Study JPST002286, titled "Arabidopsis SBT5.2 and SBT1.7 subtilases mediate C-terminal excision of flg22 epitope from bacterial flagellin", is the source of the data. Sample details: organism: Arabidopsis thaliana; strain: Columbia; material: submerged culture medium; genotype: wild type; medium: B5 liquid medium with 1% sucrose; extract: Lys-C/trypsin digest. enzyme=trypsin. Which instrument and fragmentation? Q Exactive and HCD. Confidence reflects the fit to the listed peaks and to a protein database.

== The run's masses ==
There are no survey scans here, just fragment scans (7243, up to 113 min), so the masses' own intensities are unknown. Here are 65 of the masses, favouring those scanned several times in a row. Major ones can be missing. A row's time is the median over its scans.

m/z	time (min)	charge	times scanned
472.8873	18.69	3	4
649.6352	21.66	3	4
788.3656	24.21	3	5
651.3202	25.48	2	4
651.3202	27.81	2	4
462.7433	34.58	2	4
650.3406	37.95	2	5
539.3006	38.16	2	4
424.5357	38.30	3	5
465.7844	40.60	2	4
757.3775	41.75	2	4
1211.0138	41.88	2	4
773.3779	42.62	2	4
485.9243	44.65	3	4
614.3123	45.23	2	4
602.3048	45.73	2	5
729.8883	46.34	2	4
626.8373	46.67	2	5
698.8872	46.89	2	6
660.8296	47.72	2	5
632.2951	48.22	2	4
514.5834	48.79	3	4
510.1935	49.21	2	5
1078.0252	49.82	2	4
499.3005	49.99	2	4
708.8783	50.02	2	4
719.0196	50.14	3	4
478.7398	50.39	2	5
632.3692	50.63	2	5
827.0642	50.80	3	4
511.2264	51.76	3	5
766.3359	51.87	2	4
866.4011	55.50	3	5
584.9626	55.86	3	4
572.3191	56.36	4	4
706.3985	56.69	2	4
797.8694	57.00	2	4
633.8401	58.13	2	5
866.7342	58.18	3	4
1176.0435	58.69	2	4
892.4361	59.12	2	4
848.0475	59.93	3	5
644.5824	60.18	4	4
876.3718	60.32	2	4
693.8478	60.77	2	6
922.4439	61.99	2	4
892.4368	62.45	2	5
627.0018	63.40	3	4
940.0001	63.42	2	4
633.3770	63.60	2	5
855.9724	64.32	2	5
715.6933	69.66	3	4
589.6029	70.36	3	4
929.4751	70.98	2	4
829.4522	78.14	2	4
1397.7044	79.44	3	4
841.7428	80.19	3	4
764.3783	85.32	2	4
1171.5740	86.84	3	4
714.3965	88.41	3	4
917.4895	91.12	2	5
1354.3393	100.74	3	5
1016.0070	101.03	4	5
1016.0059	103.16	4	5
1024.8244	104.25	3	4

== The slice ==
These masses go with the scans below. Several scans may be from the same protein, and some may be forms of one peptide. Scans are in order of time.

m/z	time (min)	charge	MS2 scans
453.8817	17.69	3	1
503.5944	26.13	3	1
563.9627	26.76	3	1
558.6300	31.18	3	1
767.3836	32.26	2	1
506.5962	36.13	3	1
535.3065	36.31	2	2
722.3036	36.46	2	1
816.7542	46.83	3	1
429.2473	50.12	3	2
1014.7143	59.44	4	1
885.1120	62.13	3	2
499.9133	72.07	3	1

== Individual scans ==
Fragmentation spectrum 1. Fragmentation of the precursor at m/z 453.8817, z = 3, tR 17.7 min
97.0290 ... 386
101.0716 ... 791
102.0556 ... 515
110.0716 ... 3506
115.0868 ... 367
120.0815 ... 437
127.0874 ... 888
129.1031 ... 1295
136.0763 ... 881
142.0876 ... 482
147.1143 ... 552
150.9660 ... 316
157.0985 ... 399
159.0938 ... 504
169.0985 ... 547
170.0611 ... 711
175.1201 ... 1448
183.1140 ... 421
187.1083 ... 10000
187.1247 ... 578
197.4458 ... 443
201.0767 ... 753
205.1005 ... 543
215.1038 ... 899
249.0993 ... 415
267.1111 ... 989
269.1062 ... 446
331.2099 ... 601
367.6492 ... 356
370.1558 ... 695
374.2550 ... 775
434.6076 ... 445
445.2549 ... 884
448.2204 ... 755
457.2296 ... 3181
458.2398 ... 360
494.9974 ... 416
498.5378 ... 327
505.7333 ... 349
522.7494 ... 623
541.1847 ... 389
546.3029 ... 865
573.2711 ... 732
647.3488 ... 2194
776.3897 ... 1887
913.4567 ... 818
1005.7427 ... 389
Call: DVTMHETTNGVR, probability 0.99
Ions assigned: 187.11 a2, 110.07 imm. H, 457.23 y8(2+), 647.35 y6, 776.39 y7, 175.12 y1, 129.10 int GV-28, 267.11 int HE, 215.10 b2, 445.25 y4, 546.30 y5, 913.46 y8, 448.22 y8-18(2+), 573.27 y10(2+), 370.16 int TMH, 522.75 y9(2+), 331.21 y3, 102.06 imm. E, 269.11 int MH, 249.10 int HE-18, 157.10 int GV

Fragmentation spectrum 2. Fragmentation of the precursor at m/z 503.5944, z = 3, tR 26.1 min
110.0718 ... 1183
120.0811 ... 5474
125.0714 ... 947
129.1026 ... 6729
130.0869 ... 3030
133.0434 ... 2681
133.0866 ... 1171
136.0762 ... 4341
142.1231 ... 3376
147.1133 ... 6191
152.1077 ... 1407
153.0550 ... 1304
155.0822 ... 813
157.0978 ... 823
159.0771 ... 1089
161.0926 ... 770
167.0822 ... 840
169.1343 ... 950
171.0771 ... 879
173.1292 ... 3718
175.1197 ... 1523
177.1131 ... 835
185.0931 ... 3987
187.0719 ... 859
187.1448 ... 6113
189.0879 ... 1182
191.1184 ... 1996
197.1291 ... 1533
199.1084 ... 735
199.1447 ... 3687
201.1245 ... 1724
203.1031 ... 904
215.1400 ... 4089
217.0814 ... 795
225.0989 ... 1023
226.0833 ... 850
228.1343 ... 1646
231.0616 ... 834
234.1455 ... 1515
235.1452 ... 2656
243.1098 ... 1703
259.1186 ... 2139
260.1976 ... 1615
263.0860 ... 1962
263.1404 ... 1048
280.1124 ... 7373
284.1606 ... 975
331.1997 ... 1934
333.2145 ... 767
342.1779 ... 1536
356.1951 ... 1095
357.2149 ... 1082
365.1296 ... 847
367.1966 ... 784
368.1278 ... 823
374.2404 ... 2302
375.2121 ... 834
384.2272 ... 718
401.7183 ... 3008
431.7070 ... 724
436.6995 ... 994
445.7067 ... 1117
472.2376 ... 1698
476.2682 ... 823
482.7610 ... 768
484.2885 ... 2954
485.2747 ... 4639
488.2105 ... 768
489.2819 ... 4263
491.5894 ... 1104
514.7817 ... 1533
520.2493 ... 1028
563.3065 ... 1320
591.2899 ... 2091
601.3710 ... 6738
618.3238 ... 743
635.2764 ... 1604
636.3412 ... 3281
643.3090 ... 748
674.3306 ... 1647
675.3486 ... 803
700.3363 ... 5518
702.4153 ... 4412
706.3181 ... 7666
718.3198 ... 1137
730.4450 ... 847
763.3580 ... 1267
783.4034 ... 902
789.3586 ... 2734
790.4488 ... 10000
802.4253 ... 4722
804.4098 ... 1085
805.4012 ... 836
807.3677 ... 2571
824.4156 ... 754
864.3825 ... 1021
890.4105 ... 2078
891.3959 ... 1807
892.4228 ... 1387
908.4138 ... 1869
Call: AFRTDDTTVQNLK, probability 0.99
Ions assigned: 706.32 b6, 601.37 y5, 129.10 y1-18, 147.11 y1, 120.08 imm. F, 485.27 y4-17, 702.42 y6, 130.09 y1-17, 484.29 y4-18, 789.36 b7-18, 807.37 b7, 374.24 y3, 591.29 b5, 890.41 b8-18, 191.12 a2, 908.41 b8, 891.40 b8-17, 260.20 y2, 342.18 int VQN, 445.71 b8-18(2+), 356.20 int QNL, 357.21 y3-17, 520.25 int FRTD, 375.21 b3, 476.27 b4, 488.21 int RTDD

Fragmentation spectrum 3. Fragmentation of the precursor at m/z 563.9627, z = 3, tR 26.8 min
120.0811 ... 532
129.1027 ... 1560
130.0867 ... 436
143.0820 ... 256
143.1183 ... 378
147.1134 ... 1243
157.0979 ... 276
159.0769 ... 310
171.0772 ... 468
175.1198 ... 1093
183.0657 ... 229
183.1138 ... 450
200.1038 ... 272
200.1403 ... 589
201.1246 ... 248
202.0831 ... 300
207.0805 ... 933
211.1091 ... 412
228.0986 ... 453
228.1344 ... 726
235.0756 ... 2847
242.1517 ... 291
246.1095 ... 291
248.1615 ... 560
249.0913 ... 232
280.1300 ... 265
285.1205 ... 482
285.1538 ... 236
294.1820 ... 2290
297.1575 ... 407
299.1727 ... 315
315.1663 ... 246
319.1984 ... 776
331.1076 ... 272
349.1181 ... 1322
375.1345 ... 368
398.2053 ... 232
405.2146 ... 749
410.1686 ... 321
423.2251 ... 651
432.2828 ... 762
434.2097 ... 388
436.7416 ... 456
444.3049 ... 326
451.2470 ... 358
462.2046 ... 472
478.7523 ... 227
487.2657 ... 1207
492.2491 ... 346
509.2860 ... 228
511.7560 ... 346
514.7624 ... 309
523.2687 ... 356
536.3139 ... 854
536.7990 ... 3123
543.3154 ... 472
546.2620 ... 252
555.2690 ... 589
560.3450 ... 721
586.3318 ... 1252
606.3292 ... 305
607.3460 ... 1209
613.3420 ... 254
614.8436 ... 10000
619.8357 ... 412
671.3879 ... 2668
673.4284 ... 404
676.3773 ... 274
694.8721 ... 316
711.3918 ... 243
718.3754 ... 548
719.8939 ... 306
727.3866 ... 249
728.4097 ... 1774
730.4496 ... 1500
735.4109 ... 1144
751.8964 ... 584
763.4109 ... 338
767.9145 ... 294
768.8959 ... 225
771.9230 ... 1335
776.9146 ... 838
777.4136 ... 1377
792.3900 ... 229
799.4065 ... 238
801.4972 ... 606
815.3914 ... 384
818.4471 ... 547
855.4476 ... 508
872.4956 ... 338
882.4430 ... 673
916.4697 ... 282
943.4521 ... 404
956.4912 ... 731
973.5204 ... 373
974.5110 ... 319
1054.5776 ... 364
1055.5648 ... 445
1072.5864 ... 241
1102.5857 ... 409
Call: M[Oxidation]SNIGVVTGANGEIRR, probability 0.99
Ions assigned: 614.84 y12(2+), 536.80 y10(2+), 235.08 b2, 671.39 y13(2+), 728.41 y14(2+), 129.10 int GV-28, 771.92 y15(2+), 349.12 b3, 586.33 y11(2+), 487.27 y9(2+), 175.12 y1, 207.08 a2, 956.49 y9-17, 228.13 int NI, 200.14 int NI-28, 855.45 y8-17, 285.12 b3-64, 462.20 b4, 171.08 b2-64, 436.74 y8(2+), 183.11 int VT-18, 1055.56 y10-17, 297.16 int SNI-18, 434.21 a4, 973.52 y9, 1054.58 y10-18, 763.41 y15-17(2+), 444.30 y3, 159.08 int TG, 719.89 y14-17(2+), 606.33 y12-17(2+), 202.08 int SN, 157.10 int GV, 331.11 b3-18, 613.34 y5-17, 727.39 y6-17, 201.12 int VT, 315.17 int SNI, 1072.59 y10, 398.21 b4-64, 478.75 y9-17(2+)
Likely also present: SGTM[Oxidation]QALEFK (2+), giving 147.11 y1, 246.11 b3, 294.18 y2, 423.23 y3, 536.31 y4, 607.35 y5, 735.41 y6, 882.44 y7

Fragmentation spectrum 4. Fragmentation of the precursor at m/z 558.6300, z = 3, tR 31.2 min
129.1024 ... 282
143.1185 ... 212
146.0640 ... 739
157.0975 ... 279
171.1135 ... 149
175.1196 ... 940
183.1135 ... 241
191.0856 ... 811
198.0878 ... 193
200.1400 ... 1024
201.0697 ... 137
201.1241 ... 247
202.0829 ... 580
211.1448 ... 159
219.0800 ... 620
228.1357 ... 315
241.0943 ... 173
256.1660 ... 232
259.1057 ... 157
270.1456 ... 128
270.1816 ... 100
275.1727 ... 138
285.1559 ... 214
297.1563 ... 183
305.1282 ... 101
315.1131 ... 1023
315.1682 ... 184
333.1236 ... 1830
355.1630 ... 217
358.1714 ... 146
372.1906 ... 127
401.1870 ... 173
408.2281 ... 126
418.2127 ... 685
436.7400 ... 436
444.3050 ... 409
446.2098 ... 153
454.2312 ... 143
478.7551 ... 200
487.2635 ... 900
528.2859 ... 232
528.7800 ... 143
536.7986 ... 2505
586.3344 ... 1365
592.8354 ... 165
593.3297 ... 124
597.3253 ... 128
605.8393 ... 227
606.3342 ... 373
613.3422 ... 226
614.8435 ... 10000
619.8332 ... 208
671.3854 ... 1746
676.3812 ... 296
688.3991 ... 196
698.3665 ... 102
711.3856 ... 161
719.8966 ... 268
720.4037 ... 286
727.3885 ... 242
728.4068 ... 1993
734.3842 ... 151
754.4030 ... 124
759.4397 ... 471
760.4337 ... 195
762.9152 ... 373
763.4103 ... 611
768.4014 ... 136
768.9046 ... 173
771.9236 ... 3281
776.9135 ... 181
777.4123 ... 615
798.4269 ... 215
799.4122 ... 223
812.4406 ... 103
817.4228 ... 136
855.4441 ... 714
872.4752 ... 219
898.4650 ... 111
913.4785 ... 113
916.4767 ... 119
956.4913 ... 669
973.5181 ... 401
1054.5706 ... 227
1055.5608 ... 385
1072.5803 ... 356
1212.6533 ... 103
Compared with scan 3, the neutral mass is about 16.00 Da lighter. Recurring here: scan 3's y9(2+), y10, y10(2+), y11(2+), y12(2+), y13(2+), y14(2+) and y15(2+). Shifted by that mass: that scan's b2 to 219.08, b3 to 333.12, b4 to 446.21.
Call: MSNIGVVTGANGEIRR, probability 0.99
Ions assigned: 614.84 y12(2+), 771.92 y15(2+), 536.80 y10(2+), 728.41 y14(2+), 333.12 b3, 671.39 y13(2+), 586.33 y11(2+), 200.14 int NI-28, 315.11 b3-18, 175.12 y1, 487.26 y9(2+), 191.09 a2, 855.44 y8-17, 418.21 a4, 956.49 y9-17, 219.08 b2, 763.41 y15-17(2+), 202.08 int SN, 436.74 y8(2+), 444.31 y3, 973.52 y9, 1055.56 y10-17, 606.33 y12-17(2+), 762.92 y15-18(2+), 1072.58 y10, 228.14 int NI, 720.40 y14-17(2+)+i, 129.10 int GV-28, 157.10 int GV, 719.90 y14-17(2+), 201.12 int VT, 727.39 y6-17, 183.11 int VT-18, 528.29 y10-17(2+), 256.17 int GVV, 605.84 y12-18(2+), 1054.57 y10-18, 613.34 y5-17, 872.48 y8, 798.43 y7-17, 285.16 int NIG, 143.12 int IG-28, 478.76 y9-17(2+), 315.17 int SNI, 297.16 int SNI-18, 446.21 b4, 171.11 int IG, 201.07 b2-18, 372.19 int SNIG, 408.23 y7(2+), 305.13 a3, 270.18 int IGV

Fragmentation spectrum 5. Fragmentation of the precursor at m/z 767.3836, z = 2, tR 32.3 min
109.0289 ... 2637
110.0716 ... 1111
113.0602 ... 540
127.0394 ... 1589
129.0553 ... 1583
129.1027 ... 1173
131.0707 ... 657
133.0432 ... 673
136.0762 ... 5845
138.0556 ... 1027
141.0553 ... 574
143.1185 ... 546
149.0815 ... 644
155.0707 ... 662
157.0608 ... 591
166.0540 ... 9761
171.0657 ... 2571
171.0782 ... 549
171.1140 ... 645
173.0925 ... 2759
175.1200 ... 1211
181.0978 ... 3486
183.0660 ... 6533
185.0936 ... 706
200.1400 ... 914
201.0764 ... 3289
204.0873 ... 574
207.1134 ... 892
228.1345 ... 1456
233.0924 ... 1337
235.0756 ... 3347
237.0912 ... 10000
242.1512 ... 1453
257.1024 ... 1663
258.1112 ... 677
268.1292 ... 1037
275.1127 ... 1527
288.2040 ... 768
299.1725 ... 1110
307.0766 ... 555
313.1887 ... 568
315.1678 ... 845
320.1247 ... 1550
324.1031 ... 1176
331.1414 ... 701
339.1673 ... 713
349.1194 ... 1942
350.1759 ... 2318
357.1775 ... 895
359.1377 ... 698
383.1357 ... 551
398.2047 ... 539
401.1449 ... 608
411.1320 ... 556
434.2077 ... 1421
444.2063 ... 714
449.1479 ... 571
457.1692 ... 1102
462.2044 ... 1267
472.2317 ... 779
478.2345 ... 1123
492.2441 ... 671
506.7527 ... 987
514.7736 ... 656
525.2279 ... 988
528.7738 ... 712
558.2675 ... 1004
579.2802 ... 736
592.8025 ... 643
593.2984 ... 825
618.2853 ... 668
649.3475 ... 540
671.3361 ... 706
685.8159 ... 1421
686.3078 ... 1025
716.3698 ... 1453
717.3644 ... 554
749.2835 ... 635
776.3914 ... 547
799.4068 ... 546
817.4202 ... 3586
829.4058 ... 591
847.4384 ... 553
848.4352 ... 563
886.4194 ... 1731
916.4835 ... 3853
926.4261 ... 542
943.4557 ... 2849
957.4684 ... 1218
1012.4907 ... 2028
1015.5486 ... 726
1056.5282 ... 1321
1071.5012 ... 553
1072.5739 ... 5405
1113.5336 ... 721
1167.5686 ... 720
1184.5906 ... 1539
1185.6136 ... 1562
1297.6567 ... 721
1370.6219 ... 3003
Compared with scan 3, the neutral mass is about 156.11 Da lighter. The peaks in common include that scan's b2, b3, b4 and y1. Shifted by that mass: that scan's y9 to 817.42 (y8 here), y10 to 916.48 (y9 here).
Call: M[Oxidation]SNIGVVTGANGEIR, probability 0.90
Ions assigned: 1072.57 y11, 916.48 y9, 817.42 y8, 235.08 b2, 350.18 y7-17(2+), 349.12 b3, 716.37 y7, 434.21 a4, 462.20 b4, 175.12 y1, 288.20 y2, 1015.55 y10, 618.29 b6, 717.36 b7, 171.08 b2-64, 799.41 y8-18, 398.20 b4-64

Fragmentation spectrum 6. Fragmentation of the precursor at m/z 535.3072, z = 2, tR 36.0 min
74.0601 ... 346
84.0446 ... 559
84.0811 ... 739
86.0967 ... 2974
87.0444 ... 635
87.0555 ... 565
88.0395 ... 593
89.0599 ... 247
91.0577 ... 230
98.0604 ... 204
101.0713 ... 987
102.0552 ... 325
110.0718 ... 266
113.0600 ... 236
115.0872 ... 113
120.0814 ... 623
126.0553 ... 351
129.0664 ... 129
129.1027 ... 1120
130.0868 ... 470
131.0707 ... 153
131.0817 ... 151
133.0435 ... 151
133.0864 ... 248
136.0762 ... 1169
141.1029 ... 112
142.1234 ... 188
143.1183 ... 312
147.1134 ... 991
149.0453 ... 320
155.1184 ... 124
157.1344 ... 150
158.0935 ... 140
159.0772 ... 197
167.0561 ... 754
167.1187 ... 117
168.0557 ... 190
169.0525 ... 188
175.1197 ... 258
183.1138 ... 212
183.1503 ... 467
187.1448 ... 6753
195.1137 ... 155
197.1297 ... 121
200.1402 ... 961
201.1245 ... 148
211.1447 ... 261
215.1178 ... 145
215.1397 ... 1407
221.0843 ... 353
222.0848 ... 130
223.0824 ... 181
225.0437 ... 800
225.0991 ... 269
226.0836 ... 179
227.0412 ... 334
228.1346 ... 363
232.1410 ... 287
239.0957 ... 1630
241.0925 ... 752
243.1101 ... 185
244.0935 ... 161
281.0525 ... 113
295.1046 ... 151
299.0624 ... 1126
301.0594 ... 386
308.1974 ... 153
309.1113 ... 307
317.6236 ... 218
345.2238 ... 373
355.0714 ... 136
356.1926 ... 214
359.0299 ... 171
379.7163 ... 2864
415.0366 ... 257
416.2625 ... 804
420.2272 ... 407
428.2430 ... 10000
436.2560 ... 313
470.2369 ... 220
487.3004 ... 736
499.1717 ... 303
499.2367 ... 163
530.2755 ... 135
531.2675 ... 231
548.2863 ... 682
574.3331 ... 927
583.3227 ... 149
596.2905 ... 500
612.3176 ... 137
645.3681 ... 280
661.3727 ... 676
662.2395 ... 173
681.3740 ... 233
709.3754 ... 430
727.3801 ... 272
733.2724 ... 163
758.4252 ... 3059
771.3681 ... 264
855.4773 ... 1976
Call: TLPPIQC[Carbamidomethyl]LK, probability 0.99
Ions assigned: 428.24 y7(2+), 187.14 a2, 758.43 y6, 86.10 imm. L/I, 379.72 y6(2+), 855.48 y7, 215.14 b2, 129.10 y1-18, 147.11 y1, 101.07 imm. Q, 84.08 imm. K-17, 548.29 y4, 661.37 y5, 84.04 imm. Q-17, 596.29 int PPIQC[Carbamidomethyl], 130.09 y1-17, 183.15 int LP-28, 709.38 int PPIQC[Carbamidomethyl]L, 420.23 y3, 74.06 a1, 436.26 int PPIQ, 211.14 int LP, 499.24 int PIQC[Carbamidomethyl], 195.11 int PP, 308.20 int LPP, 133.04 imm. C(cam), 612.32 int PIQC[Carbamidomethyl]L, 530.28 y4-18, 197.13 b2-18, 167.12 int PP-28

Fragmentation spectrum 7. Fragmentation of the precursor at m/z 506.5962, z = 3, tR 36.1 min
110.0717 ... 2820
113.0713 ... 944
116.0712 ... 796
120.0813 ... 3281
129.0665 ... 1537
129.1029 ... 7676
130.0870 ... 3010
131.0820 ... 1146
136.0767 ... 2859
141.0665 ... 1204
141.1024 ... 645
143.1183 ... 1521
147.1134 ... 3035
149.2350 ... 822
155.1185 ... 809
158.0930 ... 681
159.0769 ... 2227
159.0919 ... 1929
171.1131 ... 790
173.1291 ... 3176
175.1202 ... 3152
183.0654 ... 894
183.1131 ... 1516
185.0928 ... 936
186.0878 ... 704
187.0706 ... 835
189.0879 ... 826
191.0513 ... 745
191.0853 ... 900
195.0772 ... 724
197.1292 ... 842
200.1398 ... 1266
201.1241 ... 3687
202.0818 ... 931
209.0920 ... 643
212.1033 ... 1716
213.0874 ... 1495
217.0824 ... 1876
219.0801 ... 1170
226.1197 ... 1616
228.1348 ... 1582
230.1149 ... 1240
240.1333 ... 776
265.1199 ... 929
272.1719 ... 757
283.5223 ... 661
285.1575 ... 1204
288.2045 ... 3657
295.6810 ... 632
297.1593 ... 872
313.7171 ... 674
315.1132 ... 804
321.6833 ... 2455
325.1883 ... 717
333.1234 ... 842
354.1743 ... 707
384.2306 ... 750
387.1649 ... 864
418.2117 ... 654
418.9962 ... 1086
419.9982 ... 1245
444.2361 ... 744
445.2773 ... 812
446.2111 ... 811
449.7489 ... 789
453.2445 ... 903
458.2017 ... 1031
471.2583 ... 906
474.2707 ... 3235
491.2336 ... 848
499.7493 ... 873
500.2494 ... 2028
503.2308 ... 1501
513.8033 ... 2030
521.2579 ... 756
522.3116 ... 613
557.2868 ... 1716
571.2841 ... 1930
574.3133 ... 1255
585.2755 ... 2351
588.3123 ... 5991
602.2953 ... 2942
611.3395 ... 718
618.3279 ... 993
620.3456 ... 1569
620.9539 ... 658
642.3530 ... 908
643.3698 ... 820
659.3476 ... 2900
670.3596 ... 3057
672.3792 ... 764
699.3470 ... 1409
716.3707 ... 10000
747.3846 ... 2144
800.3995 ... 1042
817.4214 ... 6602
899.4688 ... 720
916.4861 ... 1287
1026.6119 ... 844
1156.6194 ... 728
Relative to scan 5, the neutral mass is about 15.99 Da lighter. The peaks in common include that scan's y1, y2, y7, y8 and y9. Moved by the same mass: scan 5's b4 to 446.21, b6 to 602.30.
Call: MSNIGVVTGANGEIR, probability 0.99
Ions assigned: 716.37 y7, 817.42 y8, 588.31 y5, 288.20 y2, 474.27 y4, 175.12 y1, 602.30 b6, 659.35 y6, 585.28 b6-17, 571.28 y5-17, 212.10 int TGA-18, 503.23 b5, 699.35 y7-17, 916.49 y9, 230.11 int TGA, 285.16 int NIG, 219.08 b2, 800.40 y8-17, 191.09 a2, 333.12 b3, 446.21 b4, 315.11 b3-18, 449.75 y9-18(2+), 899.47 y9-17, 158.09 y1-17, 418.21 a4

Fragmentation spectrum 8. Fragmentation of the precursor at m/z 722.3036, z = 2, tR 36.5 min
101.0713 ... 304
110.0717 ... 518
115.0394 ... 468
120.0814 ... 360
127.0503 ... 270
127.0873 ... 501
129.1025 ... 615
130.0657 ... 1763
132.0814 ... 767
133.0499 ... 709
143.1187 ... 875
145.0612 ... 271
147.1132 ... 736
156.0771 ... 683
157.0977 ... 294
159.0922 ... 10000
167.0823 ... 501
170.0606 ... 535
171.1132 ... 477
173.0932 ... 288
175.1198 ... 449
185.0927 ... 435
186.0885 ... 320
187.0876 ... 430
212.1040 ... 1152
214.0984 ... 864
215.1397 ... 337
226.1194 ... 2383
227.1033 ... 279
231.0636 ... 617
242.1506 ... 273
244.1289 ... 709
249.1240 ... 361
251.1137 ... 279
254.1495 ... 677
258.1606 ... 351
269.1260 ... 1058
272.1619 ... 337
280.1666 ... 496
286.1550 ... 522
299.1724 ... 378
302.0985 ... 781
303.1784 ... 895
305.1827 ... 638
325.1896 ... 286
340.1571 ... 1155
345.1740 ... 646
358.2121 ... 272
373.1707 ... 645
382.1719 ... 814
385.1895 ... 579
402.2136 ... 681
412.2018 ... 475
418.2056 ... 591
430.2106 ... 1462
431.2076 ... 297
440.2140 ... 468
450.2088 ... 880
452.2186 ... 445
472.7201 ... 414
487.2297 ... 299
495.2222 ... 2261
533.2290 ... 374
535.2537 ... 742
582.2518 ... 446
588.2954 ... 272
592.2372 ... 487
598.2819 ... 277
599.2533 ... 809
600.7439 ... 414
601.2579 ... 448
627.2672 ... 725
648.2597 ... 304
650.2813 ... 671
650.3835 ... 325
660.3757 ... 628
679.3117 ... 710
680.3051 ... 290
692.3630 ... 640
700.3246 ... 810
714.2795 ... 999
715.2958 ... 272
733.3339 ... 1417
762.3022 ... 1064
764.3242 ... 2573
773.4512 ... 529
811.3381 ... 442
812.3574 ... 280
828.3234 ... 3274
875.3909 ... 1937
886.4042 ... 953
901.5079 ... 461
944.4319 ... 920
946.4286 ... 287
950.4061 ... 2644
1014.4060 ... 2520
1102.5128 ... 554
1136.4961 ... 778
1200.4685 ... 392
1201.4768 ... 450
Call: GSVWWNDM[Oxidation]M[Oxidation]GTK, probability 0.99
Ions assigned: 159.09 imm. W, 828.32 y7, 950.41 y8-64, 764.32 y7-64, 1014.41 y8, 226.12 b3-18, 430.21 b4, 714.28 y6, 599.25 y5, 535.25 y5-64, 147.11 y1, 244.13 b3, 402.21 a4, 650.28 y10(2+), 305.18 y3, 129.10 y1-18, 592.24 y9-17(2+), 412.20 b4-18, 452.22 y4, 600.74 y9(2+), 598.28 b5-18, 145.06 b2, 127.05 b2-18

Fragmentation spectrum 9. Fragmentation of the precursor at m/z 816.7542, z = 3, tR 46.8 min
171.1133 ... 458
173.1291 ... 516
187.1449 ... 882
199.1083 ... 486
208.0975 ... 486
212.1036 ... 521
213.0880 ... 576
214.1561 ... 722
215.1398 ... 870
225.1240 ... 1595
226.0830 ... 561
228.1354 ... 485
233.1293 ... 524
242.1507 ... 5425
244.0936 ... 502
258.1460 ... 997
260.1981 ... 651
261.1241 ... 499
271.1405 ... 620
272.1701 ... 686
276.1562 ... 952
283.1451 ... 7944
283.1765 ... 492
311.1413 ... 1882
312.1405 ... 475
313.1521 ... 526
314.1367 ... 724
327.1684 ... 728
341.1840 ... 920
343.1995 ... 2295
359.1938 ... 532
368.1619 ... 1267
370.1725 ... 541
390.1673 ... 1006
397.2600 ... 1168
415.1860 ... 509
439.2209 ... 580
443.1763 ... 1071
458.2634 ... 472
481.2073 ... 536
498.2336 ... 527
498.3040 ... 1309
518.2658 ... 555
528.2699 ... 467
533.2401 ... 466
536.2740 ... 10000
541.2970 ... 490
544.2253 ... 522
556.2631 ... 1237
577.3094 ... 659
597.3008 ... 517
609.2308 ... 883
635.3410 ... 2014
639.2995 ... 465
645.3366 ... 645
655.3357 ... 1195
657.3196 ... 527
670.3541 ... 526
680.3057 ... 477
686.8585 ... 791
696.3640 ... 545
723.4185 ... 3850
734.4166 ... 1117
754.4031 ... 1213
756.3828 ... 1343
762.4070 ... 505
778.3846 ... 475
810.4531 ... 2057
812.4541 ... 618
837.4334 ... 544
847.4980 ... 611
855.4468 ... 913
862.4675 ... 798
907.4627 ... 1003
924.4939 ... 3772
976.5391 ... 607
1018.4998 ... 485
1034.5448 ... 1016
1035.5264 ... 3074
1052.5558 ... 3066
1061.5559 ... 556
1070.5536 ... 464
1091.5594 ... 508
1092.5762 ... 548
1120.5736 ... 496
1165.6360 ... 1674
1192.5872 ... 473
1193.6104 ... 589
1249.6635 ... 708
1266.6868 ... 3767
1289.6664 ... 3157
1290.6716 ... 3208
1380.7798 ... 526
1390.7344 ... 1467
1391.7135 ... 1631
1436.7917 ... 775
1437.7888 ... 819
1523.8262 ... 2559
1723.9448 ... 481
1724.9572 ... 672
Call: FYGSNGVTVSGITIQNSPQTHLK, probability 0.99
Ions assigned: 283.15 a2, 723.42 y6, 924.49 y8, 1266.69 y11, 1035.53 y9-17, 1052.56 y9, 1523.83 y14, 810.45 y7, 311.14 b2, 1165.64 y10, 498.30 y4, 368.16 b3, 397.26 y3, 1034.54 y9-18, 907.46 y8-17, 258.15 int GVT, 609.23 b6-17, 1437.79 y13+i, 862.47 y16(2+), 1436.79 y13, 327.17 int PQT, 1249.66 y11-17, 1724.96 y16+i, 577.31 int PQTHL, 260.20 y2, 271.14 int NGV, 518.27 y9-17(2+), 359.19 int SGIT, 313.15 int SPQ, 1723.94 y16
Likely also present: IQTPTDEIVVPYEK (2+), giving 242.15 b2, 276.16 y2, 343.20 b3, 439.22 y3, 536.27 y4, 541.30 b5, 635.34 y5, 734.42 y6, 847.50 y7, 976.54 y8, 1289.67 y11

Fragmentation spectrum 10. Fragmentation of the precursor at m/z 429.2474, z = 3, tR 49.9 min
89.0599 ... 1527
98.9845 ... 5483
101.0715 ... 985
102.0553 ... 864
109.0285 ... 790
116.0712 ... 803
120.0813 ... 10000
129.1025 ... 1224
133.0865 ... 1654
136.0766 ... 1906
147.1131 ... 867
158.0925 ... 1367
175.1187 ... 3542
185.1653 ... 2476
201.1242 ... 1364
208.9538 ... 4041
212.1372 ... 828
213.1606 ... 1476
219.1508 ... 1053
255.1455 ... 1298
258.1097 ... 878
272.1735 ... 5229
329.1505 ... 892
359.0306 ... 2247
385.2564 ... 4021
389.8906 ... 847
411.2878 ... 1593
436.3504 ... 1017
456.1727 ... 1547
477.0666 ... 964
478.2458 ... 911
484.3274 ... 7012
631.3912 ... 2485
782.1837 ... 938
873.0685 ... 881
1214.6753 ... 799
Call: VLNAGEAFVIPR, probability 0.99
Ions assigned: 120.08 imm. F, 484.33 y4, 272.17 y2, 385.26 y3, 175.12 y1, 631.39 y5, 185.17 a2, 213.16 b2, 158.09 y1-17, 255.15 y2-17, 258.11 int AGE, 102.06 imm. E

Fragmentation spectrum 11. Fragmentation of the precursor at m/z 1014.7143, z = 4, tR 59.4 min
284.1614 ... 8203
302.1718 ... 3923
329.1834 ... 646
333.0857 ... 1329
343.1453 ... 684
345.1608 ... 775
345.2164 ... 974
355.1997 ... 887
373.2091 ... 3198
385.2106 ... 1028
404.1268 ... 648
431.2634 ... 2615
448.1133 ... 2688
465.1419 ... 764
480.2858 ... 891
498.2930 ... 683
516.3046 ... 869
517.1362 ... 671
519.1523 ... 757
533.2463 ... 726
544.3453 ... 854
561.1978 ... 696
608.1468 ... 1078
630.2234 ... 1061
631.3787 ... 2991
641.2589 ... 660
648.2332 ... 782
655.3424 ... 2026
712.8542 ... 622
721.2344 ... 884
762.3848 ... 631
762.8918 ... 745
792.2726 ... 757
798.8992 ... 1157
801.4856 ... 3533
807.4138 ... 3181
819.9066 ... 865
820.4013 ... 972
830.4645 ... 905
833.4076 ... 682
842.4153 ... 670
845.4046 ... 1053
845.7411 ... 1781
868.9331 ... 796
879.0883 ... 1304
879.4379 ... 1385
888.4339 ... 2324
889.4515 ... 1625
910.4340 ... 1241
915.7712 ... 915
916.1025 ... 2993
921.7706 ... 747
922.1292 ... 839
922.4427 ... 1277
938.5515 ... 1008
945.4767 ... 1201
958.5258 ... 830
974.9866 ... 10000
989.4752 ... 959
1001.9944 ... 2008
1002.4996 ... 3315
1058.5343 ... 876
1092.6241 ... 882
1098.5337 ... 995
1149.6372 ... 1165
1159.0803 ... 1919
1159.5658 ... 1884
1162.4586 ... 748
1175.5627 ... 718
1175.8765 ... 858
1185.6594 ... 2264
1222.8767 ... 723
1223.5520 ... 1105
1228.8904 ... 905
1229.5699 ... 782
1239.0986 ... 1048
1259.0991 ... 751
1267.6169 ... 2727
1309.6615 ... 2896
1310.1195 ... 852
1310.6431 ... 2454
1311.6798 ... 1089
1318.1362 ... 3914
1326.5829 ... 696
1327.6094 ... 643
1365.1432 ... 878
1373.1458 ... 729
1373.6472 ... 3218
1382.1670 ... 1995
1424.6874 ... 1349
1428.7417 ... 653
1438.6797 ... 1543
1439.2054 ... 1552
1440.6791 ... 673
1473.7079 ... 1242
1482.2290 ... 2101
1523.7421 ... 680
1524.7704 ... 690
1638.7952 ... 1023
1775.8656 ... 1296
Call: STLAC[Carbamidomethyl]GDDC[Carbamidomethyl]ISIQTGC[Carbamidomethyl]SNINIHDVDC[Carbamidomethyl]GPGHGISIGGLGK, probability 0.99
Ions assigned: 284.16 b3-18, 302.17 b3, 1318.14 y26(2+), 801.49 y9, 1002.50 y20(2+)+i, 1373.65 y27-17(2+), 373.21 b4, 631.38 y7, 1309.66 y14, 1267.62 y25(2+), 448.11 int C[Carbamidomethyl]GDD, 431.26 y5, 888.43 y18(2+), 1482.23 y29(2+), 655.34 y14(2+), 1001.99 y20(2+), 1382.17 y27(2+), 1159.08 y23(2+), 845.74 y25(3+)+i, 1438.68 y28(2+), 879.44 y18-18(2+), 1424.69 y15, 333.09 int C[Carbamidomethyl]GD, 879.09 y26(3+), 1775.87 y18, 1473.71 y29-17(2+), 1149.64 y13, 845.40 y25(3+), 1239.10 y24(2+), 1638.80 y17, 938.55 y10, 345.22 a4, 820.40 y17(2+)+i, 355.20 b4-18, 1092.62 y12, 1058.53 y21(2+), 819.91 y17(2+), 544.35 y6, 345.16 int LAC[Carbamidomethyl], 1259.10 y25-17(2+), 1162.46 b11-18, 921.77 y27(3+), 762.89 y16(2+)+i, 1373.15 y27-18(2+), 533.25 b5, 498.29 y11(2+), 1523.74 y16, 404.13 int AC[Carbamidomethyl]GD, 329.18 int SIQ, 762.38 y16(2+), 712.85 y15(2+)

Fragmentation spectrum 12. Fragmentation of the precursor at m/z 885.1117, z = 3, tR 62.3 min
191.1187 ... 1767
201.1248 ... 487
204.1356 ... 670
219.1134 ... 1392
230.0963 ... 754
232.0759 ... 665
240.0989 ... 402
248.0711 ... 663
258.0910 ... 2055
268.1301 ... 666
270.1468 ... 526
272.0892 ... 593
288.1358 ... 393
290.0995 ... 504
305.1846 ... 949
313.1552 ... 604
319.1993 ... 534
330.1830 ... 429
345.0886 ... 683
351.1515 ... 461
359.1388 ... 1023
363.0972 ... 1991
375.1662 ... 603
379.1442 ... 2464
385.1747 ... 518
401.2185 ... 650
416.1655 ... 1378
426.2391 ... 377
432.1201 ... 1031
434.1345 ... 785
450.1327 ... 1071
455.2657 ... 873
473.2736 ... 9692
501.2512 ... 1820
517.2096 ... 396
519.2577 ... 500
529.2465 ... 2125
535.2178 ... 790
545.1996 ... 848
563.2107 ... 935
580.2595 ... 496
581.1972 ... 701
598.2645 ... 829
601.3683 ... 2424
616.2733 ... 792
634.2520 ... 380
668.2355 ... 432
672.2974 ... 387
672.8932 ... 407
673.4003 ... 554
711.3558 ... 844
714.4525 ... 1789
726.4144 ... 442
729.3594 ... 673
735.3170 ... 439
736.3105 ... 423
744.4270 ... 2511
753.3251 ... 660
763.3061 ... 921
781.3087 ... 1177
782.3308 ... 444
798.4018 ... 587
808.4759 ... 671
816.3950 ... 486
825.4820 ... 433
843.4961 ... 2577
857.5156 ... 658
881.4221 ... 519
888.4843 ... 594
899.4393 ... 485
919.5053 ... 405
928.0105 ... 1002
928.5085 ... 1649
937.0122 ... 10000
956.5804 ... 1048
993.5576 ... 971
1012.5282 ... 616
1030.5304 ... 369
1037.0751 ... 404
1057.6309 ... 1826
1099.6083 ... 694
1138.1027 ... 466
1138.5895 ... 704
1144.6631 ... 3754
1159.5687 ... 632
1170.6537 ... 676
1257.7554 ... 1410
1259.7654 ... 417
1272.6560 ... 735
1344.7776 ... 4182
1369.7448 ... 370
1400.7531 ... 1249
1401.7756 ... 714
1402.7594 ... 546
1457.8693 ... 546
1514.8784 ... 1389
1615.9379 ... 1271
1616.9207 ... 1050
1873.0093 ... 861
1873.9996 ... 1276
Call: FAC[Carbamidomethyl]SDSLPC[Carbamidomethyl]TGISLSTIELKPATGK, probability 0.99
Ions assigned: 937.01 y18(2+), 473.27 y5, 1344.78 y13, 1144.66 y11, 843.50 y8, 379.14 b3, 601.37 y6, 529.25 int PC[Carbamidomethyl]TGI, 258.09 int PC[Carbamidomethyl], 363.10 int C[Carbamidomethyl]SD, 1057.63 y10, 714.45 y7, 191.12 a2, 928.51 y18-17(2+), 1257.76 y12, 219.11 b2, 1514.88 y15, 1874.00 y18+i, 1615.94 y16, 450.13 int C[Carbamidomethyl]SDS, 956.58 y9, 359.14 int PC[Carbamidomethyl]T, 928.01 y18-18(2+), 993.56 y19(2+), 305.18 y3, 763.31 b7-18, 455.27 y5-18, 1873.01 y18, 434.13 int AC[Carbamidomethyl]SD, 230.10 int PC[Carbamidomethyl]-28, 581.20 b5, 345.09 int C[Carbamidomethyl]SD-18, 808.48 y16(2+), 204.14 y2, 232.08 int AC[Carbamidomethyl], 248.07 int C[Carbamidomethyl]S, 888.48 y17(2+), 272.09 int SDS-18, 673.40 y13(2+)+i, 1457.87 y14, 270.15 int PAT, 290.10 int SDS, 201.12 int SL, 1138.10 y22(2+), 351.15 a3, 825.48 y8-18, 668.24 b6, 672.89 y13(2+), 1037.08 y20(2+)

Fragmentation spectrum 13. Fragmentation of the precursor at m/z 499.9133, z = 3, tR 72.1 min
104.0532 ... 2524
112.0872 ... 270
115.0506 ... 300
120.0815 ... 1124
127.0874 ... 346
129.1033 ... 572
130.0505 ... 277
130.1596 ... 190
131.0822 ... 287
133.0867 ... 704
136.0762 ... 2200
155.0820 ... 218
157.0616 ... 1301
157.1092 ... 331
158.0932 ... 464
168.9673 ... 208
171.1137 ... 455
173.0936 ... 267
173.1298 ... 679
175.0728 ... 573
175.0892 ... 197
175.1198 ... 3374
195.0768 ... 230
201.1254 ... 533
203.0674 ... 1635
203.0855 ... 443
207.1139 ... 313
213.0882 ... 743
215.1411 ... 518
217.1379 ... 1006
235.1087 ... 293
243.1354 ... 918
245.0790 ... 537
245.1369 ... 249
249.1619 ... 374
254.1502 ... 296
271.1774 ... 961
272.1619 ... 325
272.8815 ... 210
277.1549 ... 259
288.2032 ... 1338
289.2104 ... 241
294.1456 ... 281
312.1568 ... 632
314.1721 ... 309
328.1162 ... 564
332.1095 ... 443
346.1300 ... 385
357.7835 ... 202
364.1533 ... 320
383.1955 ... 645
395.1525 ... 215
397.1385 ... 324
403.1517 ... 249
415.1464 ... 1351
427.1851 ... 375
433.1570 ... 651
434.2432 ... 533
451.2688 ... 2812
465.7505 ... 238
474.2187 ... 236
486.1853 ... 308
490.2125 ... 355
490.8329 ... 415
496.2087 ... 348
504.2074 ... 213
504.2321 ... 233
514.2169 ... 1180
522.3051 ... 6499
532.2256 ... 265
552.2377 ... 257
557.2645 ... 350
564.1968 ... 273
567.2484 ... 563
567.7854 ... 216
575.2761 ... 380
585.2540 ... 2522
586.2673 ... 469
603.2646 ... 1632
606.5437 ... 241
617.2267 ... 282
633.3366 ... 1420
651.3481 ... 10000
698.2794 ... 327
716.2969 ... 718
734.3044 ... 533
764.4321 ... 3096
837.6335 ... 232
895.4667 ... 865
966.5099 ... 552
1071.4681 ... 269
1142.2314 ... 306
Call: SDETVAMIEAYLR, probability 0.99
Ions assigned: 651.35 y5, 522.31 y4, 175.12 y1, 764.43 y6, 451.27 y3, 104.05 imm. M, 585.25 b6-18, 136.08 imm. Y, 203.07 b2, 603.26 b6, 633.34 y5-18, 415.15 b4-18, 288.20 y2, 514.22 b5-18, 271.18 y2-17, 243.14 int IE, 895.47 y7, 716.30 b7-18, 173.13 int TV-28, 433.16 b4, 175.07 a2, 966.51 y8, 245.08 int DE, 434.24 y3-17, 734.30 b7, 201.13 int TV, 215.14 int IE-28, 158.09 y1-17, 171.11 int VA, 203.09 int AM, 332.11 b3, 249.16 int YL-28, 157.11 y1-18, 272.16 int TVA, 364.15 int EAY, 207.11 int AY-28, 314.17 int IEA, 254.15 int TVA-18, 235.11 int AY, 112.09 imm. R-17, 532.23 b5, 277.15 int YL, 504.23 a5, 175.09 int AM-28

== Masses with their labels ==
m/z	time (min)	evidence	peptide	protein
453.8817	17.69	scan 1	DVTMHETTNGVR	hypothetical protein (A0A178ULF7)
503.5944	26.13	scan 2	AFRTDDTTVQNLK	GLP1
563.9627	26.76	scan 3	M[Oxidation]SNIGVVTGANGEIRR	PER71
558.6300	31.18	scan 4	MSNIGVVTGANGEIRR	PER71
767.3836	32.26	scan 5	M[Oxidation]SNIGVVTGANGEIR	PER71
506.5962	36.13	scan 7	MSNIGVVTGANGEIR	PER71
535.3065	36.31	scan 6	TLPPIQC[Carbamidomethyl]LK	hypothetical protein (A0A178ULF7)
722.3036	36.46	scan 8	GSVWWNDM[Oxidation]M[Oxidation]GTK	hypothetical protein (A0A178ULF7)
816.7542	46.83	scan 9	FYGSNGVTVSGITIQNSPQTHLK	hypothetical protein (A0A178ULF7)
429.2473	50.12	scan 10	VLNAGEAFVIPR	GLP1
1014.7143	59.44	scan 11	STLAC[Carbamidomethyl]GDDC[Carbamidomethyl]ISIQTGC[Carbamidomethyl]SNINIHDVDC[Carbamidomethyl]GPGHGISIGGLGK	hypothetical protein (A0A178ULF7)
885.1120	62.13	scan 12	FAC[Carbamidomethyl]SDSLPC[Carbamidomethyl]TGISLSTIELKPATGK	hypothetical protein (A0A178ULF7)
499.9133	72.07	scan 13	SDETVAMIEAYLR	ACO3

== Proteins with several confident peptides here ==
- Scans 1, 6, 8, 9, 11 and 12: 6 peptides of hypothetical protein (AXX17_At5g14140, A0A178ULF7, Arabidopsis thaliana). These scans cover residues 154-165, 176-198, 237-275, 289-300, 368-392 and 411-419 of its 435 residues.
- Scans 2 and 10: 2 peptides of Germin-like protein subfamily T member 1 (GLP1, P92995, Arabidopsis thaliana). These scans cover residues 143-154 and 203-215 of its 220 residues.
- Scans 3, 4, 5 and 7: 2 peptides of Peroxidase 71 (PER71, Q43387, Arabidopsis thaliana). These scans cover residues 307-322 of its 328 residues.